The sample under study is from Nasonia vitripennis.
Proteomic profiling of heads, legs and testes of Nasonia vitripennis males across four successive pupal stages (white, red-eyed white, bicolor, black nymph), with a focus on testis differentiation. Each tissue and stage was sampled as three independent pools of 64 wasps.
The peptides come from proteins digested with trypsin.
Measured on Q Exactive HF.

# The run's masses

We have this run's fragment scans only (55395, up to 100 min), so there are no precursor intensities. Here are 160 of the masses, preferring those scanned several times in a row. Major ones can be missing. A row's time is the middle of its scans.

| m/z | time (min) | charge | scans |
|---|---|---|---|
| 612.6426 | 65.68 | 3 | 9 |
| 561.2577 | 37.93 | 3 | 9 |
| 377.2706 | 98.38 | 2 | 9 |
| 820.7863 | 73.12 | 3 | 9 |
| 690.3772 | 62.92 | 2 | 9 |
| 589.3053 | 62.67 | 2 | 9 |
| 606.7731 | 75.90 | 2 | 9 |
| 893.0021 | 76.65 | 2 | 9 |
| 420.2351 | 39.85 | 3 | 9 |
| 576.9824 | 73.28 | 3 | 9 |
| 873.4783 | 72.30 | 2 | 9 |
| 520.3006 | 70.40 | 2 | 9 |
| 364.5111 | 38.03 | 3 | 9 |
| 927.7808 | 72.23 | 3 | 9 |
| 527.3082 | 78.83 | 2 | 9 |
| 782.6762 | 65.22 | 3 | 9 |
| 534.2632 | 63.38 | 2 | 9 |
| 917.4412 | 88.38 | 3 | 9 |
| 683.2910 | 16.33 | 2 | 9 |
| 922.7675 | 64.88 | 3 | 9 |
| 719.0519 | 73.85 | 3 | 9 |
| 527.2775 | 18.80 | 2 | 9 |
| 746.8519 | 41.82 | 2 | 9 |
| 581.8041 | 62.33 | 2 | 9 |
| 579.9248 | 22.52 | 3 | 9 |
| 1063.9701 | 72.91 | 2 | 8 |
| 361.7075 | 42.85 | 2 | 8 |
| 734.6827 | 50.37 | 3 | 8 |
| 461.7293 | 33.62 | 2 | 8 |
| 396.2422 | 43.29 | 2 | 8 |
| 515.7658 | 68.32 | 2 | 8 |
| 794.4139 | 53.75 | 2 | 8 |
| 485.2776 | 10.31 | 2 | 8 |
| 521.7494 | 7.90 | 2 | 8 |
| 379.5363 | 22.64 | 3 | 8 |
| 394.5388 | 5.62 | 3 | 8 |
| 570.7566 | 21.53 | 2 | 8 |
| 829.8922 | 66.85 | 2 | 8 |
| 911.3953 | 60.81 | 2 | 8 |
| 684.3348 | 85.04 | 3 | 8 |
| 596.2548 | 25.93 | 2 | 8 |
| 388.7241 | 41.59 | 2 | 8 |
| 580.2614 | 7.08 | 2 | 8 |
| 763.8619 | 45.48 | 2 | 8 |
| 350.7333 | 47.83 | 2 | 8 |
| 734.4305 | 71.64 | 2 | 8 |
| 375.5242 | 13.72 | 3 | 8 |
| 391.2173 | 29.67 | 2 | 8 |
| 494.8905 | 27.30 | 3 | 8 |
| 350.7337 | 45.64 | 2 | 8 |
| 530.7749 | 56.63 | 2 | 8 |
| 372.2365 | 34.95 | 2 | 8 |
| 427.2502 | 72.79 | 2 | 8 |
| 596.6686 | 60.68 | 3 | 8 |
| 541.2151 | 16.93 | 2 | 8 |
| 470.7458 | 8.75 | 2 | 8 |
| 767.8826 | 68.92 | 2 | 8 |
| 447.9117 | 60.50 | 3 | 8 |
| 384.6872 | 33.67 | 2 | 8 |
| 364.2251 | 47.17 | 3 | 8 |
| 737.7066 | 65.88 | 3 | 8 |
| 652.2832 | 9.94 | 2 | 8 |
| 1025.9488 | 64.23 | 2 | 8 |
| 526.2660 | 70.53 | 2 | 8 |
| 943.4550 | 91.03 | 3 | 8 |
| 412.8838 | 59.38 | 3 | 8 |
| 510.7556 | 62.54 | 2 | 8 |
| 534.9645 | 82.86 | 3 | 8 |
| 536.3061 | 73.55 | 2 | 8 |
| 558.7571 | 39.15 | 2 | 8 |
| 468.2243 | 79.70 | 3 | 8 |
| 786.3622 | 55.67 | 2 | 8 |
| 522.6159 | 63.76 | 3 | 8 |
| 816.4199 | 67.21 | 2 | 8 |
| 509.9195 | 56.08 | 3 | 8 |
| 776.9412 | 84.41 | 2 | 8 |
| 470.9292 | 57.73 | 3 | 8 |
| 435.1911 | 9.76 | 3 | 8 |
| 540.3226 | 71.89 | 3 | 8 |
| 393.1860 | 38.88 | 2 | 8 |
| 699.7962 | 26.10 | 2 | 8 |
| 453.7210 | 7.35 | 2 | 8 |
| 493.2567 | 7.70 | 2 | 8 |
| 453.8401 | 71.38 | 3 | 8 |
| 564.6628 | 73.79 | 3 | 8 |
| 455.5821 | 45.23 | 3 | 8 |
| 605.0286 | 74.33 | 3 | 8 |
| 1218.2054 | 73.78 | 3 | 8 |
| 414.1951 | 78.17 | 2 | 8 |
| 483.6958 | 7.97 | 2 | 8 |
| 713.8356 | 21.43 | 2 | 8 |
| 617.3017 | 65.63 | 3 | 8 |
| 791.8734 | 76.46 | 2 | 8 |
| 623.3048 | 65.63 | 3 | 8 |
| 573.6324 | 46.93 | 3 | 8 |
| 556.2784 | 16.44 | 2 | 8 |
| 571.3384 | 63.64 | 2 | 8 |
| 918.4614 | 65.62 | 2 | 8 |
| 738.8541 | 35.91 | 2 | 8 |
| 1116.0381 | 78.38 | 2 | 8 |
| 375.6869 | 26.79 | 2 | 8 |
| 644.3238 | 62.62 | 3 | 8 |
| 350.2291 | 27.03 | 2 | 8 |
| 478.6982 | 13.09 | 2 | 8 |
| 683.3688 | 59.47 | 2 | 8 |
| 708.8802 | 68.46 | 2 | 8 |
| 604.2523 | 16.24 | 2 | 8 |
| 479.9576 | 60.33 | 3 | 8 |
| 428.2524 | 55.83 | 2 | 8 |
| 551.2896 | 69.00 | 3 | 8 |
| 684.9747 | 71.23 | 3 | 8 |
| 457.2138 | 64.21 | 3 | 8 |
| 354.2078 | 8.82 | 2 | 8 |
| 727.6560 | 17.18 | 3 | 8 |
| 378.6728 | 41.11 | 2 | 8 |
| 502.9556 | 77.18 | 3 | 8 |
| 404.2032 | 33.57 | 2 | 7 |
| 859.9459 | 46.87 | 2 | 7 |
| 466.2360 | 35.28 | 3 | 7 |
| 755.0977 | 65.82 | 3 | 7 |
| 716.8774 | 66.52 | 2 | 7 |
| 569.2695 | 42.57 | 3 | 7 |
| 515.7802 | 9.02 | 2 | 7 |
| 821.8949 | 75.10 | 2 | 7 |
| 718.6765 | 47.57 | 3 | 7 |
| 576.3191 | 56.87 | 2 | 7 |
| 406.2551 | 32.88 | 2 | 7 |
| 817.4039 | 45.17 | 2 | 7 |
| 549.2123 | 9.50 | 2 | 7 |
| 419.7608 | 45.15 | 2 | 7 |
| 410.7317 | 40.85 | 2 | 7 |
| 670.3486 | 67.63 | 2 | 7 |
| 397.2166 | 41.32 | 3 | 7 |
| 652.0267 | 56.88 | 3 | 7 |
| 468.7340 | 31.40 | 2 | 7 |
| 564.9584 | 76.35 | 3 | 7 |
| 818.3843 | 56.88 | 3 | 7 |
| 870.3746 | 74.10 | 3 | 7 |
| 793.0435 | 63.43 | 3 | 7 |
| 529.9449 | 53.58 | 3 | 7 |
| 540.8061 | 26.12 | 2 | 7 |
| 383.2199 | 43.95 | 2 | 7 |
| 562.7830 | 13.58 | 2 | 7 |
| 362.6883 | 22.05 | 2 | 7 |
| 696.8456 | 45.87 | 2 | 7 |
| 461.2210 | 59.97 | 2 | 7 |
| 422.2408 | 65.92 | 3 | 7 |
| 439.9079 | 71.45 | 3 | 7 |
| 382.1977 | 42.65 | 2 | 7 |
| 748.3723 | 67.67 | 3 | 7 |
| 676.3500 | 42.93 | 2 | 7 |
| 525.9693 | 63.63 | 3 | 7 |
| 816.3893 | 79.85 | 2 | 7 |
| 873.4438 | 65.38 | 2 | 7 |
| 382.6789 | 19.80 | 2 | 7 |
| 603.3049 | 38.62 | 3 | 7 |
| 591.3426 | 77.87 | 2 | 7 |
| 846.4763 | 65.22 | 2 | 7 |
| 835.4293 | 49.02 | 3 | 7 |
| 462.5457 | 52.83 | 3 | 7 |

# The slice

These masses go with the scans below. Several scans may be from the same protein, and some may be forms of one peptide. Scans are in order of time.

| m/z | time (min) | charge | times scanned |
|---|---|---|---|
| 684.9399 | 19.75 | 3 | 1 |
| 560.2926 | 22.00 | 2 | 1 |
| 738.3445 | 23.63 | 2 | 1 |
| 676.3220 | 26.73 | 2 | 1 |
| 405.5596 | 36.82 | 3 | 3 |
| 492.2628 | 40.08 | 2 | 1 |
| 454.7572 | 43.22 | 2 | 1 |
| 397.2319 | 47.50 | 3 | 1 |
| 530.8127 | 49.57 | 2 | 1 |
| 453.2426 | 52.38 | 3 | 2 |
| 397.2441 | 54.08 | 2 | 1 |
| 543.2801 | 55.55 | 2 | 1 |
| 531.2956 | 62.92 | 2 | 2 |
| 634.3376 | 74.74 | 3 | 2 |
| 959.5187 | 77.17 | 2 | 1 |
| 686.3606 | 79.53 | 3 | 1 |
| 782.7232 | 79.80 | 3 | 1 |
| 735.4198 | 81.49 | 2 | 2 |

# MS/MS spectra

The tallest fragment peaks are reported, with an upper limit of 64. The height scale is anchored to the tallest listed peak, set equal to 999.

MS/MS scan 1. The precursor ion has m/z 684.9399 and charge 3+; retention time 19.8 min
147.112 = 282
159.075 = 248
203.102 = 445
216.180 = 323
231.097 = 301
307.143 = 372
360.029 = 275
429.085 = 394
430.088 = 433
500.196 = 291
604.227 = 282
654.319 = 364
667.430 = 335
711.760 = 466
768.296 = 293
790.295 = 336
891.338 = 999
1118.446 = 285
Ion assignments: y1 +K = 147.112, y2 +C[+57.0215] = 307.143, y4 +C[+57.0215]H = 604.227, y6 +AD = 790.295, y7 +T = 891.338, y11^2+ = 711.760, y12^2+ +I = 768.296, b2 +GT = 159.075, b5-H2O = 500.196, internal TT = 203.102, internal TE = 231.097
Call: GTTEEIC[+57.0215]NQETADC[+57.0215]HC[+57.0215]K (0.99)

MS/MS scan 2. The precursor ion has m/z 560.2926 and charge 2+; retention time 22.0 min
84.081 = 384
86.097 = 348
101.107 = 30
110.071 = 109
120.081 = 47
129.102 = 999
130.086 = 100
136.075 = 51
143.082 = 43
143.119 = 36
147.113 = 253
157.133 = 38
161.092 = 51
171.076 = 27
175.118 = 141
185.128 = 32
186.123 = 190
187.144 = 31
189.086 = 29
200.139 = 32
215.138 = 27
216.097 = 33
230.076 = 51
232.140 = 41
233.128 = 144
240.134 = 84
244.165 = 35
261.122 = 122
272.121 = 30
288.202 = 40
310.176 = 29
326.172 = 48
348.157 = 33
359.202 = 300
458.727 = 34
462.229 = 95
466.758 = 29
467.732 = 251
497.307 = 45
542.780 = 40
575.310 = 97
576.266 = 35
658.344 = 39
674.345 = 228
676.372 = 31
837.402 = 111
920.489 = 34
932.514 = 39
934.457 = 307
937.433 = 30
Ion assignments: y1 +R = 175.118, y3 +PS = 359.202, y6 +SLD = 674.345, y7 +Y = 837.402, y8 +P = 934.457, y8^2+ = 467.732, b2 +GK = 186.123, y8-H2O^2+ = 458.727, internal LDP = 326.172, internal PYS = 348.157, internal PYSLD = 576.266, imm. K-NH3 = 84.081, imm. L/I = 86.097, imm. K = 101.107, imm. Y = 136.075
Call: GKPYSLDPSR (0.98)

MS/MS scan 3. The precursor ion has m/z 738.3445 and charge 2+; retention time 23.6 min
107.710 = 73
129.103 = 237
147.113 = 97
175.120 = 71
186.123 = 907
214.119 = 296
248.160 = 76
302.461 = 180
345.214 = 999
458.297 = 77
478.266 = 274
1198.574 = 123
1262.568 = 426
Ion assignments: y1 +K = 147.113, y2 +T = 248.160, y3 +P = 345.214, y4 +L = 458.297, y11 = 1262.568, b2 +NV = 214.119, y1-H2O = 129.103, y11-CH4SO = 1198.574, a2 = 186.123
Call: NVGEM[+15.9949]DNQNLPTK (0.90)

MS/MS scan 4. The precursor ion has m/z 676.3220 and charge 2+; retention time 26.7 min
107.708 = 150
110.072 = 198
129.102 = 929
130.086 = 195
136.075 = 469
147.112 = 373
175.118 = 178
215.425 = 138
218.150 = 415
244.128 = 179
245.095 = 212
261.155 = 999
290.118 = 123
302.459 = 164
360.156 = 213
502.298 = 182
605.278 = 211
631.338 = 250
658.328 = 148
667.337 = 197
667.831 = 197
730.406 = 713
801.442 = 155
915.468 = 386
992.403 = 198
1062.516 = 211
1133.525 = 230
Ion assignments: y1 +K = 147.112, y2 +N = 261.155, y5 +AAV = 502.298, y6 +E = 631.338, y7 +V = 730.406, y8 +A = 801.442, y9 +N = 915.468, y10 +M[+15.9949] = 1062.516, y11^2+ +M[+15.9949] = 605.278, b3 +AAM[+15.9949] = 290.118, b10 = 992.403, y1-H2O = 129.102, y1-NH3 = 130.086, y2-NH3 = 244.128
Call: AAM[+15.9949]M[+15.9949]NAVEAAVNK (0.99)

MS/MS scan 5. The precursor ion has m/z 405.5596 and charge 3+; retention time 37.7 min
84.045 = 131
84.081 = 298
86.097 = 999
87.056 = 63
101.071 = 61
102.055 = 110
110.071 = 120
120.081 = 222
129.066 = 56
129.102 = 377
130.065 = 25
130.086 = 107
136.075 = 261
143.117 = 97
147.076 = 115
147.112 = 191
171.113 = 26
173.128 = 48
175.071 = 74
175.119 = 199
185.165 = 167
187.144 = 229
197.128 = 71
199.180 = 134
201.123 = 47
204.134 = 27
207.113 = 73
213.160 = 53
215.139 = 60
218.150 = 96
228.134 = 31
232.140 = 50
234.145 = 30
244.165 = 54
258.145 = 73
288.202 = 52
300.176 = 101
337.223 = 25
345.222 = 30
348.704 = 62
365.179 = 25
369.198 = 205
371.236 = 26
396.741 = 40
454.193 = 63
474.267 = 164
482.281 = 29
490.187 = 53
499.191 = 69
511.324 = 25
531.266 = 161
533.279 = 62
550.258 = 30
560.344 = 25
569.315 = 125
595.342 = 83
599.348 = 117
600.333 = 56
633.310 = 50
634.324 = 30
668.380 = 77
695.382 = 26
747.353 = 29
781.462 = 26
Ion assignments: y1 +R = 175.119, y2 +G = 232.140, y3 +H = 369.198, y4 +I = 482.281, y5 +S = 569.315, y6 +V = 668.380, y7 +L = 781.462, b2 +SS = 175.071, a2 = 147.076, internal SGL = 258.145, imm. L/I = 86.097, imm. H = 110.071
Call: SSSGLLVSIHGR isolated at M+2 (0.90)

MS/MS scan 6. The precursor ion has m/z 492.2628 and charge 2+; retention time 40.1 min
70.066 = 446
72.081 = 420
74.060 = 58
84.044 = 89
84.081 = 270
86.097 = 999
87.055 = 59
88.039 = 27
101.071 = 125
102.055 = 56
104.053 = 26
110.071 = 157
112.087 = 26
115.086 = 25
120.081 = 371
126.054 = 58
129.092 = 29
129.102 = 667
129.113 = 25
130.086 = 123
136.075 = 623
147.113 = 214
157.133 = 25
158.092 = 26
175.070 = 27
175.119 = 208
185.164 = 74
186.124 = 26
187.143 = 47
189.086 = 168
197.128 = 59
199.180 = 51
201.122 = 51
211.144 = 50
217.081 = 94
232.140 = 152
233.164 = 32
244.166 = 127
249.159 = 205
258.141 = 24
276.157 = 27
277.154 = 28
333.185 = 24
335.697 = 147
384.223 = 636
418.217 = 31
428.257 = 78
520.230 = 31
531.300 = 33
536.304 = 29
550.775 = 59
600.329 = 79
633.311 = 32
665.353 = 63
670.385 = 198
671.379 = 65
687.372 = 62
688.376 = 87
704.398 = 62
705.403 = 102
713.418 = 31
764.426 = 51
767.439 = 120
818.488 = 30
Ion assignments: y1 +R = 175.119, y2 +G = 232.140, y6 = 670.385, y6^2+ = 335.697, y7 +P = 767.439, y7^2+ = 384.223, b2 +SE = 217.081, y1-NH3 = 158.092, a2 = 189.086, internal PPLLD = 536.304, imm. P = 70.066, imm. E-H2O = 84.044, imm. L/I = 86.097, imm. D = 88.039, imm. E = 102.055, imm. R-NH3 = 112.087, imm. R = 129.113
Call: SEPPLLDGR (0.98)

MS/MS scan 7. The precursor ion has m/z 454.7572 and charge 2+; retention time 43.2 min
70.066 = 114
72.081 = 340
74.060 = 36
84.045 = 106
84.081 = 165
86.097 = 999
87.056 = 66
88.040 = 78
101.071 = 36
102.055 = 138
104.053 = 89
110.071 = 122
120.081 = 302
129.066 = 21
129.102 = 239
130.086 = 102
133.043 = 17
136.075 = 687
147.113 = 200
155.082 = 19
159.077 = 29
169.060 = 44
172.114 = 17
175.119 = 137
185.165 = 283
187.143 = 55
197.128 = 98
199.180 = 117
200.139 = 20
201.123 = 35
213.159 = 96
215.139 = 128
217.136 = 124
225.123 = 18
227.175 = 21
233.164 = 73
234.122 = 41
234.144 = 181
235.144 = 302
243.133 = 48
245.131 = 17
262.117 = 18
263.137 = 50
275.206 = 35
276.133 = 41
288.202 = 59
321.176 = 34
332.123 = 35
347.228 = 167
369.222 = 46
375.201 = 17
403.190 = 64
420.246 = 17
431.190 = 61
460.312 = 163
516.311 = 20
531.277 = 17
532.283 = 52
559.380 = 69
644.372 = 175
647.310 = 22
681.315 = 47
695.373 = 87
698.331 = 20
Ion assignments: y1 +K = 147.113, y2 +S = 234.144, y3 +L = 347.228, y4 +I = 460.312, y5 +V = 559.380, y1-H2O = 129.102, y1-NH3 = 130.086, b2-H2O = 169.060, b3-H2O = 332.123, b4-H2O = 431.190, a1 = 102.055, a2 = 159.077, internal VI-CO = 185.165, internal IL-CO = 199.180, internal LS = 201.123, internal VI = 213.159, internal IL = 227.175, internal YV-CO = 235.144, internal YV = 263.137, imm. V = 72.081, imm. E-H2O = 84.045, imm. K-NH3 = 84.081, imm. L/I = 86.097, imm. Y = 136.075
Call: EGYVILSK (0.99)

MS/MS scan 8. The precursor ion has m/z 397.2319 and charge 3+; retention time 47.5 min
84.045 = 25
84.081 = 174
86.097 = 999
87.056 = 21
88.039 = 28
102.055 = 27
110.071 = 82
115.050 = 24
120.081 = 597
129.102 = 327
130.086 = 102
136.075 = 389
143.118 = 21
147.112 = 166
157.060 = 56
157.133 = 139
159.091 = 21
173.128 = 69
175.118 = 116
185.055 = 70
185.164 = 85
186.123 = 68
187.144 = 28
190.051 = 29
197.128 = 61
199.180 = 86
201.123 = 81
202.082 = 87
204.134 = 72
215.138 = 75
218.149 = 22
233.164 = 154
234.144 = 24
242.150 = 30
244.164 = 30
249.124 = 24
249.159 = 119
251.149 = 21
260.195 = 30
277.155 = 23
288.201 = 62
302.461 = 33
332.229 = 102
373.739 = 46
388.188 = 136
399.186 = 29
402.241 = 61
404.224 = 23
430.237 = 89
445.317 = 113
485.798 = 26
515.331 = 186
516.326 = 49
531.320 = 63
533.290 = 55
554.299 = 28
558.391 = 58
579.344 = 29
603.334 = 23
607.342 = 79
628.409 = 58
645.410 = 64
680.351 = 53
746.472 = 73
Ion assignments: y1 +K = 147.112, y3 +GK = 332.229, y4 +L = 445.317, y5 +L = 558.391, y7 +TS = 746.472, y7^2+ = 373.739, b2 +SN = 202.082, y1-H2O = 129.102, y1-NH3 = 130.086, y6-NH3 = 628.409, y9-H2O^2+ = 485.798, b2-NH3 = 185.055, imm. E-H2O = 84.045, imm. K-NH3 = 84.081, imm. L/I = 86.097, imm. N = 87.056, imm. E = 102.055
Call: SNELTSLLGKK (0.98)

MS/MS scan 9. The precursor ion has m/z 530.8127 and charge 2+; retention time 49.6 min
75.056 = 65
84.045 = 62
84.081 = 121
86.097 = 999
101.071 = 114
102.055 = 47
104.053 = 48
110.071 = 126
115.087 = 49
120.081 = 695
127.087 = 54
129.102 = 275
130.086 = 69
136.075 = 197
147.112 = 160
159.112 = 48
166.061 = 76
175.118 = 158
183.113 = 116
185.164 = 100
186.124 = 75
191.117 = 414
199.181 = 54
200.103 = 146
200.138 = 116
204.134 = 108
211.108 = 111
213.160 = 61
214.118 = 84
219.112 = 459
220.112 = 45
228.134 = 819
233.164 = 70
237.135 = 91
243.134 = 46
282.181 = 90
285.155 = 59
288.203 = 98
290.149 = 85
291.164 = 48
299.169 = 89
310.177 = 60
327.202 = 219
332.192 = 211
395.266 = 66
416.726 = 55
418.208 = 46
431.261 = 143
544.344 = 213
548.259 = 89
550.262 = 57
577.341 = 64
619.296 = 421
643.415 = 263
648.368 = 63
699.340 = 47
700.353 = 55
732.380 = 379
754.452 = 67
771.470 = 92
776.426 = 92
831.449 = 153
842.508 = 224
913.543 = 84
Ion assignments: y1 +K = 147.112, y2 +G = 204.134, y4 +GA = 332.192, y5 +V = 431.261, y6 +L = 544.344, y7 +V = 643.415, y8 +Q = 771.470, y9 +A = 842.508, y10 +A = 913.543, b2 +FA = 219.112, b3 +A = 290.149, b4 +Q = 418.208, y1-H2O = 129.102, y1-NH3 = 130.086, y2-H2O = 186.124, y8-NH3 = 754.452, a2 = 191.117, internal VL-CO = 185.164, internal AQ = 200.103, internal QV-CO = 200.138, internal VL = 213.160, internal QV = 228.134, internal VGAG = 285.155, internal AQV = 299.169, imm. Q-NH3 = 84.045, imm. K-NH3 = 84.081, imm. L/I = 86.097, imm. Q = 101.071, imm. F = 120.081
Call: FAAQVLVGAGK (0.99)

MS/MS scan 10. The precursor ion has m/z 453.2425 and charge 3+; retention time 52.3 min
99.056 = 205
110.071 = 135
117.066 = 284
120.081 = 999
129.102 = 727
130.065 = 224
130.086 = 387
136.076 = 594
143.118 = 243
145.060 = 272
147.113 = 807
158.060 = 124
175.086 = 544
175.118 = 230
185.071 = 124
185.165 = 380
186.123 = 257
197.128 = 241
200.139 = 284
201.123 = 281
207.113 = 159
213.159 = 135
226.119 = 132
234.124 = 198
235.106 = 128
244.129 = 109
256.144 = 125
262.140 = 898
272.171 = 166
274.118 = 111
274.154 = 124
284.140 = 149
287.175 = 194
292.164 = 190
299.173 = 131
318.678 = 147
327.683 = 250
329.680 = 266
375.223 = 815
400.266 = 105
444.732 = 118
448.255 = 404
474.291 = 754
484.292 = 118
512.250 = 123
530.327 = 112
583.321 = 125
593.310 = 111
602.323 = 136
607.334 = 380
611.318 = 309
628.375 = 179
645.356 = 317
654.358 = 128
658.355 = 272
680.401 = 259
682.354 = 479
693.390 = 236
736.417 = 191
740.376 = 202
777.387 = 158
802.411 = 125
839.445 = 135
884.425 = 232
Ion assignments: y1 +R = 175.118, y2 +P = 272.171, y3 +K = 400.266, y5 +DI = 628.375, y7^2+ +EM = 444.732
Call: QIDIEMDIKPR (0.90)

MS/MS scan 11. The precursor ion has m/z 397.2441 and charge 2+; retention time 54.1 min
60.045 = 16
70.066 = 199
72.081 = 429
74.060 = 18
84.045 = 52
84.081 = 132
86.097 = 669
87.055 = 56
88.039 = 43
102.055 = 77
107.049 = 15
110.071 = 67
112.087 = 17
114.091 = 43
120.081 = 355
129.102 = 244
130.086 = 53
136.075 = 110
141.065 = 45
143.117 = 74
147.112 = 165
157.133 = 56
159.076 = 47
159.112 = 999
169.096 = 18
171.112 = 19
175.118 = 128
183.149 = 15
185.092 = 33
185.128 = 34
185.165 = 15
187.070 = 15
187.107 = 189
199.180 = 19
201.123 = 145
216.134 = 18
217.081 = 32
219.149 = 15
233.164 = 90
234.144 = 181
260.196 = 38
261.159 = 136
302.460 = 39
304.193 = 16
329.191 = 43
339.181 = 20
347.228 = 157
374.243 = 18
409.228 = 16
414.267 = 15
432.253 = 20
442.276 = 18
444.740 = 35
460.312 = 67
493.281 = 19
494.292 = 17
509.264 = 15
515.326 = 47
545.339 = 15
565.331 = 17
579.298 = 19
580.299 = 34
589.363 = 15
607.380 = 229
Ion assignments: y1 +K = 147.112, y2 +S = 234.144, y3 +L = 347.228, y4 +L = 460.312, y5 +F = 607.380, y5^2+ = 304.193, b2 +SV = 187.107, y1-H2O = 129.102, y1-NH3 = 130.086, y2-H2O = 216.134, y5-H2O = 589.363, b2-H2O = 169.096, a1 = 60.045, a2 = 159.112, internal LS = 201.123, internal FL-CO = 233.164, internal FL = 261.159, internal FLL = 374.243, imm. V = 72.081, imm. K-NH3 = 84.081, imm. L/I = 86.097, imm. F = 120.081
Call: SVFLLSK (0.99)

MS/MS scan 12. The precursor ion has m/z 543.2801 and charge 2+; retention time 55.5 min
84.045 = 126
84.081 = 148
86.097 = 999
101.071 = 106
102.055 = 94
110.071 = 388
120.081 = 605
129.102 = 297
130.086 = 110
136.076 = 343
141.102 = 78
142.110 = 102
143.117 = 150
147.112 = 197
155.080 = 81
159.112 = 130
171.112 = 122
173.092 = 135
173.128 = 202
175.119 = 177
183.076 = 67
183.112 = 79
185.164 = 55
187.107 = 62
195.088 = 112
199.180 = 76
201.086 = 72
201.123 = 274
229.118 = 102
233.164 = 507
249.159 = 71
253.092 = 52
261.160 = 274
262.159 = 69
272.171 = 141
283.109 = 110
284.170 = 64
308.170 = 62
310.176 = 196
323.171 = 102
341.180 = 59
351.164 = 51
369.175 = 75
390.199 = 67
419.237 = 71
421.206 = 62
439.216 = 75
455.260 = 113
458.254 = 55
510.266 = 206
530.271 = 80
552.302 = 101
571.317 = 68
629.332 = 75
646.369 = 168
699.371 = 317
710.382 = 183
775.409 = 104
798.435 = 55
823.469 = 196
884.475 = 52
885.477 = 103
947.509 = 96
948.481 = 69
Ion assignments: y1 +K = 147.112, y2 +Y = 310.176, y3 +E = 439.216, y4 +L = 552.302, y5 +F = 699.371, y6 +V = 798.435, y7 +S = 885.477, b2 +EA = 201.086, y1-H2O = 129.102, y1-NH3 = 130.086, y3-H2O = 421.206, y5-H2O^2+ = 341.180, b2-H2O = 183.076, b4-H2O = 369.175, b6-H2O = 629.332, a1 = 102.055, a2 = 173.092, internal FLE = 390.199, imm. E-H2O = 84.045, imm. K-NH3 = 84.081, imm. L/I = 86.097, imm. F = 120.081, imm. Y = 136.076
Call: EASVFLEYK (0.99)

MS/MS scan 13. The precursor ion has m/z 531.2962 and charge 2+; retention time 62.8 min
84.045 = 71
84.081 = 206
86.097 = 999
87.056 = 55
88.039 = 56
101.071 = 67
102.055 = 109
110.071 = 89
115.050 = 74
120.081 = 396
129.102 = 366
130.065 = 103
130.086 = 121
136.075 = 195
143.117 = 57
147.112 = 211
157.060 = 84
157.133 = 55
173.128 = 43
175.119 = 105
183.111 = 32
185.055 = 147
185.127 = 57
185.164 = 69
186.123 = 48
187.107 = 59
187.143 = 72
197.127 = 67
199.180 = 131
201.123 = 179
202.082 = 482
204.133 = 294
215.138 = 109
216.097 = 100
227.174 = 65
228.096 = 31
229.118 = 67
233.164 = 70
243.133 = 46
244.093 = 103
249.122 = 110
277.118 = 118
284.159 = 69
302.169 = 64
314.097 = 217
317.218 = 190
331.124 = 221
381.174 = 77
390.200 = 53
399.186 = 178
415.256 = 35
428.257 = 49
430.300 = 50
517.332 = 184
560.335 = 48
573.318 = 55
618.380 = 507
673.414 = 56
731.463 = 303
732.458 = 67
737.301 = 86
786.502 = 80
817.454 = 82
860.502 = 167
Against scan 8, the neutral mass is about 128.10 Da lighter. The peaks in common include that scan's b2 and y1. Shifted by that mass: that scan's y3 to 204.133 (y2 here), y4 to 317.218 (y3 here), y5 to 430.300 (y4 here), y7 to 618.380 (y6 here).
Ion assignments: y1 +K = 147.112, y2 +G = 204.133, y3 +L = 317.218, y4 +L = 430.300, y5 +S = 517.332, y6 +T = 618.380, y7 +L = 731.463, y8 +E = 860.502, b2 +SN = 202.082, b3 +E = 331.124, y1-H2O = 129.102, y1-NH3 = 130.086, y2-H2O = 186.123, y2-NH3 = 187.107, b2-NH3 = 185.055, b3-NH3 = 314.097, internal SL-CO = 173.128, internal SL-H2O = 183.111, internal LT-CO = 187.143, internal LT-H2O = 197.127, internal LL-CO = 199.180, internal SL = 201.123, internal LT = 215.138, internal NE-CO = 216.097, internal LL = 227.174, internal EL = 243.133, internal NE = 244.093, internal LTS-H2O = 284.159, internal LTS = 302.169, internal LTSL = 415.256, imm. E-H2O = 84.045, imm. K-NH3 = 84.081, imm. L/I = 86.097, imm. N = 87.056, imm. E = 102.055
Call: SNELTSLLGK (0.99)

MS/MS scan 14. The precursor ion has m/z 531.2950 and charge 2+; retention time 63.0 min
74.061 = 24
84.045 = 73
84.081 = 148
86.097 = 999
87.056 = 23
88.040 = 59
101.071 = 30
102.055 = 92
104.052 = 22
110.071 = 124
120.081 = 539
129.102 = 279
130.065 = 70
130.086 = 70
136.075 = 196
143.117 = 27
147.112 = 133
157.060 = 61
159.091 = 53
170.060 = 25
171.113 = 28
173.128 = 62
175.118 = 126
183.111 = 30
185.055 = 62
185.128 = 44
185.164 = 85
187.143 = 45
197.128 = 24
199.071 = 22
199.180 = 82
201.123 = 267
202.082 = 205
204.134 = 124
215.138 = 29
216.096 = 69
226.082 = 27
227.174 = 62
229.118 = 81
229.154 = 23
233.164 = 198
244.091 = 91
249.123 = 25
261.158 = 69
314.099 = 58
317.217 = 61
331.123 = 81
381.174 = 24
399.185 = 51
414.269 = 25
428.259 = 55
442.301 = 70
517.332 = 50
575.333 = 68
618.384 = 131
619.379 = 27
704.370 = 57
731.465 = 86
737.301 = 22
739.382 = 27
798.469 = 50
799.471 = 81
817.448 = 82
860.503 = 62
Same precursor as scan 13 and at about the same time. The peaks in common include scan 13's b3, y1, y2, y3, y5, y6, y7 and y8.
Ion assignments: y1 +K = 147.112, y2 +G = 204.134, y3 +L = 317.217, y5 +SL = 517.332, y6 +T = 618.384, y7 +L = 731.465, y8 +E = 860.503, b2 +SN = 202.082, b3 +E = 331.123, y1-H2O = 129.102, y1-NH3 = 130.086, b2-NH3 = 185.055, b3-NH3 = 314.099, imm. T = 74.061, imm. E-H2O = 84.045, imm. K-NH3 = 84.081, imm. L/I = 86.097, imm. N = 87.056, imm. E = 102.055
Call: SNELTSLLGK (0.99)

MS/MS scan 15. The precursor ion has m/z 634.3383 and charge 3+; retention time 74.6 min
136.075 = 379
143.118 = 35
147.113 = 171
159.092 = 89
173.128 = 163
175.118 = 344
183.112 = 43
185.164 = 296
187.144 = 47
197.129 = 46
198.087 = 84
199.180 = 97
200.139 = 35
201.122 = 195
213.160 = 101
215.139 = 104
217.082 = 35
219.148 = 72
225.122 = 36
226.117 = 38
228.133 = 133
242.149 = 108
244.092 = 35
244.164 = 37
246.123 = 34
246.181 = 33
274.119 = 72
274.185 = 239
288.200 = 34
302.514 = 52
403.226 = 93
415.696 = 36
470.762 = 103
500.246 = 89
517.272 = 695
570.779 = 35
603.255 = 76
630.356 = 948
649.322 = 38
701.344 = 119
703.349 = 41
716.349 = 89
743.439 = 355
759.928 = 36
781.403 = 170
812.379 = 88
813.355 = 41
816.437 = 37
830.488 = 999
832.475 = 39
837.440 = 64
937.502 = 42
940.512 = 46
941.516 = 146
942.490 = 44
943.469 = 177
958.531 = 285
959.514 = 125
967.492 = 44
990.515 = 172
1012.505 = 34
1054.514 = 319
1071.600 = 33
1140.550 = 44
Ion assignments: y1 +R = 175.118, y2 +V = 274.185, y3 +E = 403.226, y4 +N = 517.272, y5 +L = 630.356, y6 +L = 743.439, y8 +QS = 958.531, y14^2+ = 837.440, b2 +IN = 228.133, b6 = 701.344, b7^2+ +E = 415.696, b8 +L = 943.469, y4-NH3 = 500.246, y8-H2O = 940.512, y8-H2O^2+ = 470.762, b7-H2O = 812.379, b7-NH3 = 813.355, b10-H2O = 1140.550, b10-H2O^2+ = 570.779, a2 = 200.139, internal SL-CO = 173.128, internal SL-H2O = 183.112, internal SL = 201.122, internal DT = 217.082, internal LQ = 242.149, internal NE = 244.092
Call: INKDTEELQSLLNEVR (0.99)

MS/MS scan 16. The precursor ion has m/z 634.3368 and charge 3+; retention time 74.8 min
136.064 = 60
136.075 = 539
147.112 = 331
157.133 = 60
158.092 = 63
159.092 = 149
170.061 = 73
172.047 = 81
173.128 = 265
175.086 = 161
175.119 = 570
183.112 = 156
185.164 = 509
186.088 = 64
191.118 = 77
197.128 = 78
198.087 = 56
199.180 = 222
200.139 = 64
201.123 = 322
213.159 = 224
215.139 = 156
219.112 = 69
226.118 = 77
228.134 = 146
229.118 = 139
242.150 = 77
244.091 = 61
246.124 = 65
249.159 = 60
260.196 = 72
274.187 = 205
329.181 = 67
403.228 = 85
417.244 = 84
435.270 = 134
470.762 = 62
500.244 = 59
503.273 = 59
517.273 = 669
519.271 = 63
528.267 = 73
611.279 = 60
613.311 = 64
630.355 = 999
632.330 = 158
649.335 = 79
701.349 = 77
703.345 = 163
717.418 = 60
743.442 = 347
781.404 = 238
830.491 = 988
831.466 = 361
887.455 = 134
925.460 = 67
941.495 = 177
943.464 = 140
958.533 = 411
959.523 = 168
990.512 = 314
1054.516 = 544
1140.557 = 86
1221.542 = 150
The same precursor as scan 15 and at about the same time. The peaks in common include scan 15's b8, y1, y2, y3, y4, y5, y6 and y8.
Ion assignments: y1 +R = 175.119, y2 +V = 274.187, y3 +E = 403.228, y4 +N = 517.273, y5 +L = 630.355, y6 +L = 743.442, y8 +QS = 958.533, b2 +IN = 228.134, b6 = 701.349, b8 +EL = 943.464, y1-NH3 = 158.092, y4-NH3 = 500.244, y8-NH3 = 941.495, y8-H2O^2+ = 470.762, b8-H2O = 925.460, b9-NH3 = 1054.516, b10-H2O = 1140.557, a2 = 200.139, internal LQS = 329.181
Call: INKDTEELQSLLNEVR (0.99)

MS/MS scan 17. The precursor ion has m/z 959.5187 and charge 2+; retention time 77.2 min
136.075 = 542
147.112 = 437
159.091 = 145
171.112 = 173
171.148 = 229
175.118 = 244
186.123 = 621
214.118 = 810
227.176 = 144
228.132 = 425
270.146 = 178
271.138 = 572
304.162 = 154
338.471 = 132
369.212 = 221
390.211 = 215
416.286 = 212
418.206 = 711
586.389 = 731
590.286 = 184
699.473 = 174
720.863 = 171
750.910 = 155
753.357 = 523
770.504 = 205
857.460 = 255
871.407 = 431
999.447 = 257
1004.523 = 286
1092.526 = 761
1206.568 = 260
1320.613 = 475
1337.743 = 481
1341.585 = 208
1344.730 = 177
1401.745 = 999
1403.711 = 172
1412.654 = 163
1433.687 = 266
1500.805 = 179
Ion assignments: y1 +K = 147.112, y4 +GLV = 416.286, y6 +GL = 586.389, y7 +I = 699.473, y8 +A = 770.504, y14 = 1344.730, y15 +G = 1401.745, y16 +V = 1500.805, y16^2+ = 750.910, b2 +NV = 214.118, b3 +G = 271.138, b4 +F = 418.206, y15-CH4SO = 1337.743, a2 = 186.123, a4 = 390.211, internal IG = 171.112, internal GLG = 228.132, internal VGF = 304.162
Call: NVGFVGGGNM[+15.9949]AQAIGLGLVK (0.99)
Apparently also in the isolation window: VVSTVLNNPELYEQWK (2+, m/z 960.00): y4 = 590.286, y5 = 753.357, y8 = 1092.526, y9 = 1206.568, y10 = 1320.613

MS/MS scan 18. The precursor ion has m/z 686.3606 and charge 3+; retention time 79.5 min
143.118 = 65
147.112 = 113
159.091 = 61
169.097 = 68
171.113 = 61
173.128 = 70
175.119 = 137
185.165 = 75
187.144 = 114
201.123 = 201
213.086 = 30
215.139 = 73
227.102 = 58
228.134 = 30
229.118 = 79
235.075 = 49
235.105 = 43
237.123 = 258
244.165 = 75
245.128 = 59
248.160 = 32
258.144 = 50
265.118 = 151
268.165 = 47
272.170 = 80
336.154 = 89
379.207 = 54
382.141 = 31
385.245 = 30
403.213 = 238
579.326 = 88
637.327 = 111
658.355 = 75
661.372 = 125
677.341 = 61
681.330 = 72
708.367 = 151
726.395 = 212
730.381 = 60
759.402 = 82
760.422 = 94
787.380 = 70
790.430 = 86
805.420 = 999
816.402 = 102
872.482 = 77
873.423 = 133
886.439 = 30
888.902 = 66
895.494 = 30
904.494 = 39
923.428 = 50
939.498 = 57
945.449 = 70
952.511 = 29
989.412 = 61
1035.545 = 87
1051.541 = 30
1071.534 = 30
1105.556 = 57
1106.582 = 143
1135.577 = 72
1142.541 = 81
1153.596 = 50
Ion assignments: y1 +R = 175.119, y5 = 637.327, y6 +A = 708.367, y7 +P = 805.420, y7^2+ = 403.213, y8 +V = 904.494, y11 +GGS = 1105.556, b8 = 952.511, b11 +GGS = 1153.596, b11-H2O = 1135.577, internal LGG = 228.134, internal SLG = 258.144, internal VPA = 268.165
Call: FKDTFLSLGGSVPASEVFR (0.90)
Apparently also in the isolation window: TYAYLTPDLWK (2+, m/z 685.85): y1 = 147.112, b2 = 265.118, b3 = 336.154, y5 = 658.355, y6 = 759.402, y7 = 872.482, y8 = 1035.545, y9 = 1106.582

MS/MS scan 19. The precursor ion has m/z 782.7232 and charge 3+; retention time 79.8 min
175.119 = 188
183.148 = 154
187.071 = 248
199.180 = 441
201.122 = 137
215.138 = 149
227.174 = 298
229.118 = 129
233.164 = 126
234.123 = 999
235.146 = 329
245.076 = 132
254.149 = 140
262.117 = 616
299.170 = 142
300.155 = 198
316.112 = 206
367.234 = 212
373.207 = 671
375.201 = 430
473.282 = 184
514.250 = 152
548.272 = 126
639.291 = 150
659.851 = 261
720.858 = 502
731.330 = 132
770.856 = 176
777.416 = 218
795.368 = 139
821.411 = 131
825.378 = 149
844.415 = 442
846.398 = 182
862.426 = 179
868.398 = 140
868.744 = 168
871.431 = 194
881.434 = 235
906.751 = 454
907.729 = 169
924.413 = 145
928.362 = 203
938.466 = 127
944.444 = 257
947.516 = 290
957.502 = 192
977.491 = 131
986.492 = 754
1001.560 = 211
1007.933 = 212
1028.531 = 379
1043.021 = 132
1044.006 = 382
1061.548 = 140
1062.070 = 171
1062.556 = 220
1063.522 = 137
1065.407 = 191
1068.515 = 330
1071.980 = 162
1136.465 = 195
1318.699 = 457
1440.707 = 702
Ion assignments: y3 +PEK = 373.207, y7 = 862.426, y9 +SI = 1062.556, y13 = 1440.707, y13^2+ = 720.858, y16^2+ +TSL = 871.431, y18^2+ +TE = 986.492, y19^2+ +I = 1043.021, b2 +NF = 262.117, b3 +I = 375.201, y7-H2O = 844.415, y8-H2O = 957.502, a2 = 234.123
Call: NFITETSLPGSHSIFNLDPEK (0.90)

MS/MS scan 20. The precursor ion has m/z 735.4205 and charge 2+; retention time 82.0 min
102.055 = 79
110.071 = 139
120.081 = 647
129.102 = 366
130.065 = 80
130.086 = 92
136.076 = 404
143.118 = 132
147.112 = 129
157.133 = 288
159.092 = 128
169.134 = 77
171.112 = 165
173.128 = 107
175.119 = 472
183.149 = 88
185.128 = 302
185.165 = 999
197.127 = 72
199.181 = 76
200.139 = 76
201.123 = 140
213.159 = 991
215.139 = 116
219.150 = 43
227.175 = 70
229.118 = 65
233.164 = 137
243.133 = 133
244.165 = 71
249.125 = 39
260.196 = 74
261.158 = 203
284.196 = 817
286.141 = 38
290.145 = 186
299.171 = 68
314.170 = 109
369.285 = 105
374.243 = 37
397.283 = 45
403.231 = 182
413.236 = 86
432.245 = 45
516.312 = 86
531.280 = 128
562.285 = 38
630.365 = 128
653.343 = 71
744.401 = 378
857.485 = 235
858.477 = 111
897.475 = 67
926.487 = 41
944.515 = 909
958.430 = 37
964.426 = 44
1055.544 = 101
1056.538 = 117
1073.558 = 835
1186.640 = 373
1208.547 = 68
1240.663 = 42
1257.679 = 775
Ion assignments: y1 +R = 175.119, y2 +D = 290.145, y3 +I = 403.231, y4 +L = 516.312, y5 +N = 630.365, y6 +N = 744.401, y7 +L = 857.485, y8 +S = 944.515, y9 +E = 1073.558, y10 +L = 1186.640, y11 +A = 1257.679, b2 +LV = 213.159, b3 +A = 284.196, b4 +L = 397.283, y9-H2O = 1055.544, y9-NH3 = 1056.538, y11-NH3 = 1240.663, a2 = 185.165, a4 = 369.285, internal VA-CO = 143.118, internal AL-CO = 157.133, internal VA = 171.112, internal SL-CO = 173.128, internal AL = 185.128, internal LI-CO = 199.181, internal SL = 201.123, internal LE-CO = 215.139, internal LI = 227.175, internal ID = 229.118, internal LE = 243.133, internal ALE = 314.170, internal VALE = 413.236, imm. E = 102.055
Call: LVALESLNNLIDR (0.99)

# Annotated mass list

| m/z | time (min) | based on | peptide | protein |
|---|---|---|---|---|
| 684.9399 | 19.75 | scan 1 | GTTEEIC[+57.0215]NQETADC[+57.0215]HC[+57.0215]K | Laminin subunit alpha (A0A7M7Q8R6) |
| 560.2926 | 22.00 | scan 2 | GKPYSLDPSR | Laminin subunit alpha (A0A7M7Q8R6) |
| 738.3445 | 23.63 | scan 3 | NVGEM[+15.9949]DNQNLPTK | Uncharacterized protein (A0A7M7GN09) |
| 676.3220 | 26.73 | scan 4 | AAM[+15.9949]M[+15.9949]NAVEAAVNK | Pyrroline-5-carboxylate reductase (A0A7M7TCD7) |
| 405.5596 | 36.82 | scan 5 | SSSGLLVSIHGR isolated at M+2 | Laminin subunit alpha (A0A7M7Q8R6) |
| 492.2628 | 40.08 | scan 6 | SEPPLLDGR | Uncharacterized protein (A0A7M7HHQ3) |
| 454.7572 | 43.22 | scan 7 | EGYVILSK | Laminin subunit alpha (A0A7M7Q8R6) |
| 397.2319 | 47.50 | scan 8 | SNELTSLLGKK | Pyrroline-5-carboxylate reductase (A0A7M7TCD7) |
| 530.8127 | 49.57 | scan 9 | FAAQVLVGAGK | Pyrroline-5-carboxylate reductase (A0A7M7TCD7) |
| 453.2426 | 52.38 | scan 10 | QIDIEMDIKPR | Laminin subunit alpha (A0A7M7Q8R6) |
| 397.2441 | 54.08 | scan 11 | SVFLLSK | Uncharacterized protein (A0A7M7HHQ3) |
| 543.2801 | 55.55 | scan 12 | EASVFLEYK | Uncharacterized protein (A0A7M7HHQ3) |
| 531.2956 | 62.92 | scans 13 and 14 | SNELTSLLGK | Pyrroline-5-carboxylate reductase (A0A7M7TCD7) |
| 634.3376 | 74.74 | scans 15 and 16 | INKDTEELQSLLNEVR | Uncharacterized protein (A0A7M7GN09) |
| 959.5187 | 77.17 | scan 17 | NVGFVGGGNM[+15.9949]AQAIGLGLVK | Pyrroline-5-carboxylate reductase (A0A7M7TCD7) |
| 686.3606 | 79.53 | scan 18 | FKDTFLSLGGSVPASEVFR | oligopeptidase A (A0A7M7G3R9) |
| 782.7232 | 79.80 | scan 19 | NFITETSLPGSHSIFNLDPEK | Laminin subunit alpha (A0A7M7Q8R6) |
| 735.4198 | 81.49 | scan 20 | LVALESLNNLIDR | Uncharacterized protein (A0A7M7GN09) |

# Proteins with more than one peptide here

- Scans 1, 2, 5, 7, 10 and 19: 6 peptides of Laminin subunit alpha (A0A7M7Q8R6). These scans cover residues 1531-1547, 2798-2818, 2890-2897, 3550-3572 and 3684-3693 of its 3706 residues.
- Scans 3, 15, 16 and 20: 3 peptides of Uncharacterized protein (A0A7M7GN09). These scans cover residues 55-67, 103-118 and 192-204 of its 356 residues.
- Scans 4, 8, 9, 13, 14 and 17: 5 peptides of Pyrroline-5-carboxylate reductase (100122100, A0A7M7TCD7). These scans cover residues 11-30, 212-222 and 259-282 of its 282 residues.
- Scans 6, 11 and 12: 3 peptides of Uncharacterized protein (A0A7M7HHQ3). These scans cover residues 56-64, 138-144 and 178-186 of its 298 residues.